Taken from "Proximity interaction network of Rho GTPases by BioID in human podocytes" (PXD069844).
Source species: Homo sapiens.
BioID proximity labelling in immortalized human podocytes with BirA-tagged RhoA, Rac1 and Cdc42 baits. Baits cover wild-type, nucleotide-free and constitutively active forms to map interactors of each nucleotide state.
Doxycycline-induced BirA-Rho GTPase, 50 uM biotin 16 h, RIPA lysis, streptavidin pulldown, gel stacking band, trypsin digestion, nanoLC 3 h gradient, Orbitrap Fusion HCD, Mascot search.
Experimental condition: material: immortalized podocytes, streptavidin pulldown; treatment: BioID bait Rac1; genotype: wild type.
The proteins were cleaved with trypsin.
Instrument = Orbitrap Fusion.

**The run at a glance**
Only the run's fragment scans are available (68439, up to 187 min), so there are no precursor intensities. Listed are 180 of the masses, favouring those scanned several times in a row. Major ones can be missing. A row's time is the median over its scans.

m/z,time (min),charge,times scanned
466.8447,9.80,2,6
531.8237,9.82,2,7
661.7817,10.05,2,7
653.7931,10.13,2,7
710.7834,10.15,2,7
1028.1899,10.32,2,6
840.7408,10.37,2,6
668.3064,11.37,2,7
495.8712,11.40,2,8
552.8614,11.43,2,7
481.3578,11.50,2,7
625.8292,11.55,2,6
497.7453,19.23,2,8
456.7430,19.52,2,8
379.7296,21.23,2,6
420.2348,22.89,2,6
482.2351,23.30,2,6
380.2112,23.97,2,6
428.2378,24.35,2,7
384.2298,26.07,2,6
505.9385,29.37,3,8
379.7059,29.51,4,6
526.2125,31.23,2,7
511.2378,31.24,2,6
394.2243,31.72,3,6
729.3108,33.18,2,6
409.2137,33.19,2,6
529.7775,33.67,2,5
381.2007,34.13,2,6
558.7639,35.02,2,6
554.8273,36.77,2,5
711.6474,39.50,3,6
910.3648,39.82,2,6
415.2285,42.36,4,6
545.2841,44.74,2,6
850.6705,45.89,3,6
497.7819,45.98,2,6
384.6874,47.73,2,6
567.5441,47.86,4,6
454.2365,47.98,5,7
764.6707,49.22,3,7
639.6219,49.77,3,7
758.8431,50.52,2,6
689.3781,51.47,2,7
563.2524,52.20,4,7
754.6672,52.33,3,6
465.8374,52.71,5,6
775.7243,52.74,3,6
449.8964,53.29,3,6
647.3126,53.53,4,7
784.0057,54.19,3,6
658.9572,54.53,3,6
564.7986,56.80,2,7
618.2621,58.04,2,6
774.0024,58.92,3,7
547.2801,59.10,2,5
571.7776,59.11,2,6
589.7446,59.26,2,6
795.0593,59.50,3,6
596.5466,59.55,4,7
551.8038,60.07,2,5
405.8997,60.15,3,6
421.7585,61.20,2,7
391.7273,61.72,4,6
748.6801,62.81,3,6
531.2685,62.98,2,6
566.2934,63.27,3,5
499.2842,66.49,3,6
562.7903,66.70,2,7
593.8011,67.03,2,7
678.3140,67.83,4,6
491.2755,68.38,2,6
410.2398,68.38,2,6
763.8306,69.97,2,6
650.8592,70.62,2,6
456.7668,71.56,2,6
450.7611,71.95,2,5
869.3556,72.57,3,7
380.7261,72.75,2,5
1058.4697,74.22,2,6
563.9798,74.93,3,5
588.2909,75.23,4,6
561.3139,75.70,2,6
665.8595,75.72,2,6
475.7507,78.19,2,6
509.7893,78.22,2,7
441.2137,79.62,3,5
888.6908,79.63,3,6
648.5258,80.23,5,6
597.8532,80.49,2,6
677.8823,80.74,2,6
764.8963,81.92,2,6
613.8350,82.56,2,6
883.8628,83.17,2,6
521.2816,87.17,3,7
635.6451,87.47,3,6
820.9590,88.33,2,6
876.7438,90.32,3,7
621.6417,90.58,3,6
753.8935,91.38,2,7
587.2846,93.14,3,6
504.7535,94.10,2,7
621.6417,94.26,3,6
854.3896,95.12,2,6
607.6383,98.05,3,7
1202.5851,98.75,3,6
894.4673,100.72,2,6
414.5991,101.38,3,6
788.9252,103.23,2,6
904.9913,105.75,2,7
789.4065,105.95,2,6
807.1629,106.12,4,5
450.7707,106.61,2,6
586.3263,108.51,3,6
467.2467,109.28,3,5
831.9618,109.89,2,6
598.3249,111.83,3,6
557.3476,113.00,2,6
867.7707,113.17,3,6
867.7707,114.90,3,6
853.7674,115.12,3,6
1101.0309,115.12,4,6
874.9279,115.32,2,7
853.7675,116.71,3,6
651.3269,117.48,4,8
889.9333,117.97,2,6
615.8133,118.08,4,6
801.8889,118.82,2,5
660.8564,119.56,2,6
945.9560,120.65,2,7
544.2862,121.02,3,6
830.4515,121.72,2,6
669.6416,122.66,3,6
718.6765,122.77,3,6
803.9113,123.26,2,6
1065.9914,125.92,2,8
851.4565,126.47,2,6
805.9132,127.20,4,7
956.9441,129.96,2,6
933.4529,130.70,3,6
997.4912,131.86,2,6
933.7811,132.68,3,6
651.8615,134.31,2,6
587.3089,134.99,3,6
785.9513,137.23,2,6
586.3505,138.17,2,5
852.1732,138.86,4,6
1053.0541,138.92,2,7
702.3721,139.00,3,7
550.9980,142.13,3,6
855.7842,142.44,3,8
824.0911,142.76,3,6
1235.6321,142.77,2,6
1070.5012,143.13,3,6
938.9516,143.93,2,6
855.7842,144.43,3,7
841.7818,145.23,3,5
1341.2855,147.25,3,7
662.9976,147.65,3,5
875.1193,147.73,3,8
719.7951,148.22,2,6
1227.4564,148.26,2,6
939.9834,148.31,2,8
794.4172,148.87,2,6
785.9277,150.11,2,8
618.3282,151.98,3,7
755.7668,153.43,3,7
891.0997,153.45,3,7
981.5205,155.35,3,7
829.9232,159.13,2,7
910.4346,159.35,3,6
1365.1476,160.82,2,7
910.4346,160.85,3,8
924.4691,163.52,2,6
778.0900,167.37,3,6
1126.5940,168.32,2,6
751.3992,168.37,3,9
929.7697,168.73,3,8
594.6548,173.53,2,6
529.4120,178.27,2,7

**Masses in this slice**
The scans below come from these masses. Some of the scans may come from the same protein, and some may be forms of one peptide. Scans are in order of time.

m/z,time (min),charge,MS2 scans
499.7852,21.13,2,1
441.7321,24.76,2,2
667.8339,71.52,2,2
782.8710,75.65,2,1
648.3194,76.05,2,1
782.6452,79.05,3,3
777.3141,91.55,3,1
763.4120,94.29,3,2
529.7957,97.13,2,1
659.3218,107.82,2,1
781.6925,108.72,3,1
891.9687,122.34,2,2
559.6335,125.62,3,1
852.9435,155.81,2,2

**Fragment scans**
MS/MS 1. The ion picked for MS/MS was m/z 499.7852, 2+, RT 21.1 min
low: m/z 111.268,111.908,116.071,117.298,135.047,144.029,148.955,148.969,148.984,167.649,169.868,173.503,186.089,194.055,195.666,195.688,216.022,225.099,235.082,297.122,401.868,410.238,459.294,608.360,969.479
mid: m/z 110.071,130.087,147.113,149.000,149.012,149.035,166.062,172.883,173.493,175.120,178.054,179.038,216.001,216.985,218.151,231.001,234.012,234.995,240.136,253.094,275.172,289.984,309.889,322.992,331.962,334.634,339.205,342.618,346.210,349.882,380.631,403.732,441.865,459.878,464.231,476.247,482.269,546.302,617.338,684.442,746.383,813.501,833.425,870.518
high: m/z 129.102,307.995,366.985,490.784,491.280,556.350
Suggested sequence: QGEKPLAGAK
Assignment confidence: 0.99
From: S-adenosylhomocysteine hydrolase-like protein 1 (AHCYL1, O43865) (or a close relative)
Peak assignments: y1-H2O at 129.102; y1-NH3 at 130.087; y1 at 147.113; b2 at 186.089; y2 at 218.151; y3 at 275.172; b3-H2O at 297.122; internal-PLAG at 339.205; y4 at 346.210; y5 at 459.294; parent-H2O++ at 490.784; parent-NH3++ at 491.280; y6 at 556.350; y7 at 684.442; y9 at 870.518

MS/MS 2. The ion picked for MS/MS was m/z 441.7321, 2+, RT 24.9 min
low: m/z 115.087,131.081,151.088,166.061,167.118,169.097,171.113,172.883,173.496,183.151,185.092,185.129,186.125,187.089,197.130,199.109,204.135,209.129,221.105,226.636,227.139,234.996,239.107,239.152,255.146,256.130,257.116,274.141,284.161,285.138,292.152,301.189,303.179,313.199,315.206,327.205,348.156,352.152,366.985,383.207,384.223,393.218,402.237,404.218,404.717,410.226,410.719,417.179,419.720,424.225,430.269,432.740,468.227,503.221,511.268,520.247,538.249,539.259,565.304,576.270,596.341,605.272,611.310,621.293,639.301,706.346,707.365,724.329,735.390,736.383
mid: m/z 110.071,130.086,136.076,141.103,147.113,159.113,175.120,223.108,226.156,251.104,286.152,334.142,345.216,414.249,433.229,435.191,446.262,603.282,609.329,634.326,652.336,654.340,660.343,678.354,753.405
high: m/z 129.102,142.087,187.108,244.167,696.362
Suggested sequence: K[+58.0055]SYTTPK
Assignment confidence: 0.75
Not ruled out: none of these, probability 0.25
From: Ubiquitin-ribosomal protein eS31 fusion protein (RPS27A, P62979), if the peptide is right
Peak assignments: y1-H2O at 129.102; y1-NH3 at 130.086; Y immonium at 136.076; y1 at 147.113; a1 at 159.113; y2-H2O at 226.156; y2-NH3 at 227.139; y2 at 244.167; b2-H2O at 256.130; b2-NH3 at 257.116; b2 at 274.141; y3-H2O at 327.205; internal-SYT-H2O at 334.142; y3 at 345.216; internal-SYT at 352.152; y4 at 446.262; b4-H2O at 520.247; b4 at 538.249; y5 at 609.329; a5 at 611.310; b5-H2O at 621.293; b5 at 639.301; y6-H2O at 678.354; y6 at 696.362

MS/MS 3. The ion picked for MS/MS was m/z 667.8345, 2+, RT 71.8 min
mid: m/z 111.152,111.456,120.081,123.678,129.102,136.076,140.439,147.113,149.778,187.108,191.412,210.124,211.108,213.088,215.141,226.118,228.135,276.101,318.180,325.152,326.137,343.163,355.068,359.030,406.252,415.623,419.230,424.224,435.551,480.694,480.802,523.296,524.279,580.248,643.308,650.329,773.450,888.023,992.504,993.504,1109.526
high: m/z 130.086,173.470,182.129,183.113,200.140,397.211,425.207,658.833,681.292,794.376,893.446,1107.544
Suggested sequence: QVDVVITC[+58.0055]TGNK
Assignment confidence: 0.99
From: S-adenosylhomocysteine hydrolase-like protein 1 (AHCYL1, O43865)
Peak assignments: y1-H2O at 129.102; y1-NH3 at 130.086; y1 at 147.113; a2 at 200.140; b2-H2O at 210.124; b2-NH3 at 211.108; internal-IT at 215.141; b2 at 228.135; y3 at 318.180; b3-H2O at 325.152; b3-NH3 at 326.137; b3 at 343.163; y4 at 419.230; b4-H2O at 424.224; b4-NH3 at 425.207; b5-H2O at 523.296; b5-NH3 at 524.279; y5 at 580.248; parent-H2O++ at 658.833; y6 at 681.292; y7 at 794.376; y8 at 893.446; y9 at 992.504; y9 M+1 at 993.504; y10 at 1107.544

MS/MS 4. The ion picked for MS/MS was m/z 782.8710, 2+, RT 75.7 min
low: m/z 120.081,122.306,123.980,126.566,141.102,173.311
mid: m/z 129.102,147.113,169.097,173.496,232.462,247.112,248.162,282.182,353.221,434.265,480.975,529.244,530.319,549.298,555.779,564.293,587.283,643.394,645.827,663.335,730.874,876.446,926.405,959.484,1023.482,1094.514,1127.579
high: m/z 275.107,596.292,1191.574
Suggested sequence: LC[+58.0055]VPAM[+15.9949]NVNDSVTK
Assignment confidence: 0.99
From: S-adenosylhomocysteine hydrolase-like protein 1 (AHCYL1, O43865) (or a close relative)
Peak assignments: y1-H2O at 129.102; internal-PA-CO at 141.102; y1 at 147.113; internal-PA at 169.097; a2 at 247.112; y2 at 248.162; b2 at 275.107; y4 at 434.265; internal-PAM[+15.9949]NV at 529.244; y5 at 549.298; y11-CH4SO++ at 564.293; y11-H2O++ at 587.283; y11++ at 596.292; y12++ at 645.827; y6 at 663.335; y8 at 876.446; y9-CH4SO at 959.484; y9 at 1023.482; y10 at 1094.514; y11-CH4SO at 1127.579; y11 at 1191.574

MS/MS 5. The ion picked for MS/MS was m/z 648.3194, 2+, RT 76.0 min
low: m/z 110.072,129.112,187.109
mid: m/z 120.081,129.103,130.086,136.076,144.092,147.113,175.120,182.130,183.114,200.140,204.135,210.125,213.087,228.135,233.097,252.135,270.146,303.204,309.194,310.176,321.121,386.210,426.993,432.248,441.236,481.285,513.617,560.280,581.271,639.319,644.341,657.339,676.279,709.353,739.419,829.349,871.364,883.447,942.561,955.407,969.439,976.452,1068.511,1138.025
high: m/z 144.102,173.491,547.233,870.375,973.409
Suggested sequence: QVVVC[+58.0055]GYGEVGK
Assignment confidence: 0.99
From: S-adenosylhomocysteine hydrolase-like protein 1 (AHCYL1, O43865) (or a close relative)
Peak assignments: y1-H2O at 129.103; y1-NH3 at 130.086; Y immonium at 136.076; y1 at 147.113; y2-NH3 at 187.109; a2 at 200.140; y2 at 204.135; b2-H2O at 210.125; b2 at 228.135; y3 at 303.204; b3-H2O at 309.194; b3-NH3 at 310.176; y4 at 432.248; parent-H2O++ at 639.319; y7 at 709.353; y8 at 870.375; y9 at 969.439; y10 at 1068.511

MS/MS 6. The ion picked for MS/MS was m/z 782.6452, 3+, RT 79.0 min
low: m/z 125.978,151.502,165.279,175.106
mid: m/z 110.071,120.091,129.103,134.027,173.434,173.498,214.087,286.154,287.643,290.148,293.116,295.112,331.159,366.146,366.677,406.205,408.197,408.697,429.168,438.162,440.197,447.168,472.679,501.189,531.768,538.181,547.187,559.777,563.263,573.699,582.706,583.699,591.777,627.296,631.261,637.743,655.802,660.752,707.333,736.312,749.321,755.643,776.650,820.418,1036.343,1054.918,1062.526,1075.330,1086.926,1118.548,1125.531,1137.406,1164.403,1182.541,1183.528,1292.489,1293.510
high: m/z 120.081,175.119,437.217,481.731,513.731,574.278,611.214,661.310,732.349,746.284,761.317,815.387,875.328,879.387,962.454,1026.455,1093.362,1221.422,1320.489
Suggested sequence: REC[+58.0055]PSDEC[+58.0055]GAGVFM[+15.9949]ASHFDR
Assignment confidence: 0.99
From: Ubiquitin-ribosomal protein eS31 fusion protein (RPS27A, P62979)
Peak assignments: H immonium at 110.071; F immonium at 120.081; y1 at 175.119; b2 at 286.154; y4++ at 287.643; y2 at 290.148; internal-FM[+15.9949] at 295.112; y5++ at 331.159; y6++ at 366.677; y7-CH4SO++ at 408.197; y7-CH4SO++ M+1 at 408.697; b7-H2O++ at 429.168; y3 at 437.217; b7++ at 438.162; y7++ at 440.197; b3 at 447.168; y8-CH4SO++ at 481.731; y8++ at 513.731; b9-H2O++ at 538.181; b9++ at 547.187; y10-CH4SO++ at 559.777; y9++ at 563.263; b10-H2O++ at 573.699; y4 at 574.278; b10++ at 582.706; y10++ at 591.777; b11++ at 611.214; y11++ at 627.296; b5 at 631.261; y12++ at 655.802; b12++ at 660.752; y5 at 661.310; y6 at 732.349; y13++ at 736.312; b6 at 746.284; parent-CH4SO+++ at 761.317; parent-H2O+++ at 776.650; y7-CH4SO at 815.387; b7 at 875.328; y7 at 879.387; y8-CH4SO at 962.454; y8 at 1026.455; b8 at 1036.343; b9 at 1093.362; y10-CH4SO at 1118.548; y9 at 1125.531; b10 at 1164.403; y10 at 1182.541; b11 at 1221.422; b12 at 1320.489

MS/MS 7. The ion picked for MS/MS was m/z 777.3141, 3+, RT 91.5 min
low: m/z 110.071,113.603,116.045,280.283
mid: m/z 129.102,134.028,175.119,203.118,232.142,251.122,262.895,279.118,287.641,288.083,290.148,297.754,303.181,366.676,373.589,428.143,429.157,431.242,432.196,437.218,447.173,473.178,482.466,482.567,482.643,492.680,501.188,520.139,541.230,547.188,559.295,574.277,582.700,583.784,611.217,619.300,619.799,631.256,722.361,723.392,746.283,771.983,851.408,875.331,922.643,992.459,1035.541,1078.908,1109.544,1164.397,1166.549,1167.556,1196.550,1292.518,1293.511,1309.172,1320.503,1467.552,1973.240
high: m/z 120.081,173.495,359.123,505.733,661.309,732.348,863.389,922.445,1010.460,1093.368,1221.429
Compared with scan 6, this peptide measures about 15.99 Da lighter. Recurring here: scan 6's y1, y2, y3, y4, y4++, y5, y6 and y6++. Moved by the same mass, divided by the ion's charge: that scan's y7 to 863.389, y7++ to 432.196, y8 to 1010.460, y8++ to 505.733, y9 to 1109.544.
Suggested sequence: REC[+58.0055]PSDEC[+58.0055]GAGVFMASHFDR
Assignment confidence: 0.99
From: Ubiquitin-ribosomal protein eS31 fusion protein (RPS27A, P62979)
Peak assignments: H immonium at 110.071; F immonium at 120.081; y1 at 175.119; internal-FM-CO at 251.122; internal-FM at 279.118; y4++ at 287.641; y2 at 290.148; y6++ at 366.676; b3-H2O at 429.157; y7++ at 432.196; y3 at 437.218; b3 at 447.173; y8++ at 505.733; b9++ at 547.188; y4 at 574.277; b10++ at 582.700; y10++ at 583.784; b11++ at 611.217; y11++ at 619.300; y11++ M+1 at 619.799; b5 at 631.256; y5 at 661.309; y6 at 732.348; b6 at 746.283; y7 at 863.389; b7 at 875.331; y8-H2O at 992.459; y8 at 1010.460; y19-NH3++ at 1078.908; b9 at 1093.368; y9 at 1109.544; b10 at 1164.397; y10 at 1166.549; y10 M+1 at 1167.556; b11 at 1221.429; b12 at 1320.503; b13 at 1467.552

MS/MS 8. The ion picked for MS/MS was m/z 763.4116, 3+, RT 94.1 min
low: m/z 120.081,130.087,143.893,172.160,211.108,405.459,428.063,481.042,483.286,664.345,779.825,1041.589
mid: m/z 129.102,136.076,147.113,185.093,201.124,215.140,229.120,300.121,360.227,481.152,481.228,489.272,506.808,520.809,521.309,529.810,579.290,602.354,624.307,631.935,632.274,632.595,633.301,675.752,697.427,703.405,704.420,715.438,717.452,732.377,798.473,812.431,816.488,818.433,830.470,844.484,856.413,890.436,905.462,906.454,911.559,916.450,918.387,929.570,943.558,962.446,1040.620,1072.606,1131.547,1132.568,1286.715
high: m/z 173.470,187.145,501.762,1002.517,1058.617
Suggested sequence: TLTGKTITLEVEPSDTIENVK
Assignment confidence: 0.99
From: Ubiquitin-ribosomal protein eS31 fusion protein (RPS27A, P62979) (or a close relative)
Peak assignments: y1-H2O at 129.102; y1-NH3 at 130.087; y1 at 147.113; internal-PS at 185.093; a2 at 187.145; internal-EV-CO at 201.124; internal-EV-H2O at 211.108; b2 at 215.140; internal-EV at 229.120; internal-PSD at 300.121; y3 at 360.227; y4 at 489.272; y9++ at 501.762; b10-H2O++ at 520.809; b10++ at 529.810; b6 at 602.354; b7-H2O at 697.427; y6 at 703.405; b7 at 715.438; b8-H2O at 798.473; b8 at 816.488; y7 at 818.433; y8 at 905.462; b9-H2O at 911.559; b9 at 929.570; y9 at 1002.517; b10-NH3 at 1041.589; b10 at 1058.617; y10 at 1131.547; b12 at 1286.715

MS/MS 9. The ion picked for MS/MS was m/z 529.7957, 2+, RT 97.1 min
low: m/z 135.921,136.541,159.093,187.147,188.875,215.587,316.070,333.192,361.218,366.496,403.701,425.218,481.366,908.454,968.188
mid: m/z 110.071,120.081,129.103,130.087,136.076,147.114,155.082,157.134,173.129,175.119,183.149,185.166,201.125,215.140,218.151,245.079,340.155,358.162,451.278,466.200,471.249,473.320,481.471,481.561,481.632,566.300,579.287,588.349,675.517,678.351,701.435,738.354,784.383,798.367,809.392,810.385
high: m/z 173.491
Suggested sequence: [+27.9949]-ESILDGLKR
Assignment confidence: 0.90
From: S-adenosylhomocysteine hydrolase-like protein 1 (AHCYL1, O43865) (or a close relative)
Peak assignments: y1 at 175.119; b2 at 245.079; b3-H2O at 340.155; b3 at 358.162; y8++ at 451.278; b4 at 471.249; y4 at 473.320; y5 at 588.349; y6 at 701.435

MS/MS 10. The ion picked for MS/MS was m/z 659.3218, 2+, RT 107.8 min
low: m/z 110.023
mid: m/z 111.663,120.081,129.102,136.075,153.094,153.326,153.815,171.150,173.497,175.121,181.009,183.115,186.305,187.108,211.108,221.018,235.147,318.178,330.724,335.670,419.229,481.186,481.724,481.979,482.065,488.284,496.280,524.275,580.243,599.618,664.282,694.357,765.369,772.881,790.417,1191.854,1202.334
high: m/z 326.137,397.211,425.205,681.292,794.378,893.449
Against scan 3, this peptide measures about 17.03 Da lighter. Shared peaks include scan 3's y3, y4, y5, y6, y7 and y8. Shifted by that mass: scan 3's b2 to 211.108, b3 to 326.137.
Suggested sequence: [-17.0265]-QVDVVITC[+58.0055]TGNK
Assignment confidence: 0.99
From: S-adenosylhomocysteine hydrolase-like protein 1 (AHCYL1, O43865)
Peak assignments: y1-H2O at 129.102; a2 at 183.115; b2 at 211.108; y3 at 318.178; b3 at 326.137; a4 at 397.211; y4 at 419.229; b4 at 425.205; a5 at 496.280; b5 at 524.275; y5 at 580.243; y6 at 681.292; y7 at 794.378; y8 at 893.449

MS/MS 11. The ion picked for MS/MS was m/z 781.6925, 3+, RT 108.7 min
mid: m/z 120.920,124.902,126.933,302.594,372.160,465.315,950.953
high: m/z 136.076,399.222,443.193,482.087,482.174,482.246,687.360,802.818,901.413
Suggested sequence: not identified

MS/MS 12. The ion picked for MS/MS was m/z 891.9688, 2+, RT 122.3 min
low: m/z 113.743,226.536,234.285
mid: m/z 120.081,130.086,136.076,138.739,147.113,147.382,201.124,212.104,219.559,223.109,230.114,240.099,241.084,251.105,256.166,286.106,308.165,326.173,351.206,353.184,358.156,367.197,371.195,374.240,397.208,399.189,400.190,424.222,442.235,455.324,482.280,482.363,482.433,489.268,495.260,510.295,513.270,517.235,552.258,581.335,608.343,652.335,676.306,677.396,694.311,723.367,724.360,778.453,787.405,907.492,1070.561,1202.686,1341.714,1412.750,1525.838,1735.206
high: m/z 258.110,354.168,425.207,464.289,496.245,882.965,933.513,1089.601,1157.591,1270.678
Suggested sequence: QELAAISYETNVLGFK
Assignment confidence: 0.99
From: Tubby-related protein 3 (TULP3, O75386)
Peak assignments: F immonium at 120.081; y1-NH3 at 130.086; Y immonium at 136.076; y1 at 147.113; internal-IS at 201.124; a2 at 230.114; b2-H2O at 240.099; b2-NH3 at 241.084; internal-LAA at 256.166; b2 at 258.110; y3 at 351.206; b3-H2O at 353.184; b3-NH3 at 354.168; b3 at 371.195; b4-H2O at 424.222; b4-NH3 at 425.207; b4 at 442.235; y4 at 464.289; b5-H2O at 495.260; b5-NH3 at 496.245; b5 at 513.270; b6-H2O at 608.343; y6 at 677.396; y7 at 778.453; parent-H2O++ at 882.965; y8 at 907.492; y9 at 1070.561; y10 at 1157.591; y11 at 1270.678; y12 at 1341.714; y13 at 1412.750; y14 at 1525.838
Likely co-fragmented peptide: YSESLLGVPIAYDNIK/2 at m/z 891.47, with b2 at 251.105; y3 at 374.240; y4 at 489.268; y5 at 652.335; y6 at 723.367; y8 at 933.513; y10 at 1089.601; y11 at 1202.686

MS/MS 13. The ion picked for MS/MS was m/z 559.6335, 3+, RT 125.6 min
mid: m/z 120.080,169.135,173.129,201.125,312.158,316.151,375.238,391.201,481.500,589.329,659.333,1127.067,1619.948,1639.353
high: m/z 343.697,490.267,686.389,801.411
Suggested sequence: TANYLISIDPVDLSR
Assignment confidence: 0.90
From: Tubby-related protein 3 (TULP3, O75386)
Peak assignments: internal-IS-CO at 173.129; internal-IS at 201.125; internal-DPV at 312.158; internal-SID at 316.151; y6++ at 343.697; y3 at 375.238; internal-NYL at 391.201; y4 at 490.267; y5 at 589.329; y6 at 686.389; y7 at 801.411

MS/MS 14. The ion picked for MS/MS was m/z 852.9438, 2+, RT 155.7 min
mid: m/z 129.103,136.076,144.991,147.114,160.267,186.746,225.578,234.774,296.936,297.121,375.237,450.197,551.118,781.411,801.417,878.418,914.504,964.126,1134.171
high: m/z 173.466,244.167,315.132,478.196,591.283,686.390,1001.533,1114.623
Compared with scan 13, this peptide measures about 27.99 Da heavier. The peaks in common include scan 13's y3, y6 and y7.
Suggested sequence: [+27.9949]-TANYLISIDPVDLSR
Assignment confidence: 0.90
From: Tubby-related protein 3 (TULP3, O75386)
Peak assignments: Y immonium at 136.076; b3-H2O at 297.121; b3 at 315.132; y3 at 375.237; b4 at 478.196; b5 at 591.283; y6 at 686.390; y7 at 801.417; y8 at 914.504; y9 at 1001.533; y10 at 1114.623

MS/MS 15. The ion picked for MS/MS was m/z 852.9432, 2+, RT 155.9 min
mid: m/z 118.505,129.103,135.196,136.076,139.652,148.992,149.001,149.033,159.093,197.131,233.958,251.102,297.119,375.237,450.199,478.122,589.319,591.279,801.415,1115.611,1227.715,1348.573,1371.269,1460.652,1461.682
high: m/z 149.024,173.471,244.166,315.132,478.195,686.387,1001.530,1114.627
Same precursor as scan 14 and at about the same time. The peaks in common include that scan's b3, b4, b5, y3, y6, y7, y9 and y10.
Suggested sequence: [+27.9949]-TANYLISIDPVDLSR
Assignment confidence: 0.85
Not ruled out: none of these, probability 0.15
From: Tubby-related protein 3 (TULP3, O75386)
Peak assignments: Y immonium at 136.076; internal-PV at 197.131; b3-H2O at 297.119; b3 at 315.132; y3 at 375.237; a4 at 450.199; b4 at 478.195; b5 at 591.279; y6 at 686.387; y7 at 801.415; y9 at 1001.530; y10 at 1114.627

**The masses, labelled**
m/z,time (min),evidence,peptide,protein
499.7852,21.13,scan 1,QGEKPLAGAK,AHCYL1 (or a close relative)
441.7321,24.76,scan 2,K[+58.0055]SYTTPK (uncertain),"RPS27A, if the peptide is right"
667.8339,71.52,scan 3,QVDVVITC[+58.0055]TGNK,AHCYL1
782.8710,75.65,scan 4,LC[+58.0055]VPAM[+15.9949]NVNDSVTK,AHCYL1 (or a close relative)
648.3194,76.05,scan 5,QVVVC[+58.0055]GYGEVGK,AHCYL1 (or a close relative)
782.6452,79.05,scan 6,REC[+58.0055]PSDEC[+58.0055]GAGVFM[+15.9949]ASHFDR,RPS27A
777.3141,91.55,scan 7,REC[+58.0055]PSDEC[+58.0055]GAGVFMASHFDR,RPS27A
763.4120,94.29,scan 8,TLTGKTITLEVEPSDTIENVK,RPS27A (or a close relative)
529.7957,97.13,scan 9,[+27.9949]-ESILDGLKR,AHCYL1 (or a close relative)
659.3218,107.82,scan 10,[-17.0265]-QVDVVITC[+58.0055]TGNK,AHCYL1
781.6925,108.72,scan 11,unlabelled,-
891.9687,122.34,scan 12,QELAAISYETNVLGFK,TULP3
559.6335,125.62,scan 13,TANYLISIDPVDLSR,TULP3
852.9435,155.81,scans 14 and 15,[+27.9949]-TANYLISIDPVDLSR,TULP3

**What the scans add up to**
- Scans 1, 3, 4, 5, 9 and 10: 5 peptides of S-adenosylhomocysteine hydrolase-like protein 1 (AHCYL1, O43865). These scans cover residues 138-147, 271-284, 295-303, 313-324 and 366-377 of its 530 residues. 4 of the peptides could also come from a close relative.
- Scans 6, 7 and 8: 2 peptides of Ubiquitin-ribosomal protein eS31 fusion protein (RPS27A, P62979). These scans cover residues 7-27 and 119-138 of its 156 residues. 1 of the peptides could also come from a close relative. Scan 2 may belong here too.
- Scans 12, 13, 14 and 15: 2 peptides of Tubby-related protein 3 (TULP3, O75386). These scans cover residues 246-260 and 301-316 of its 442 residues.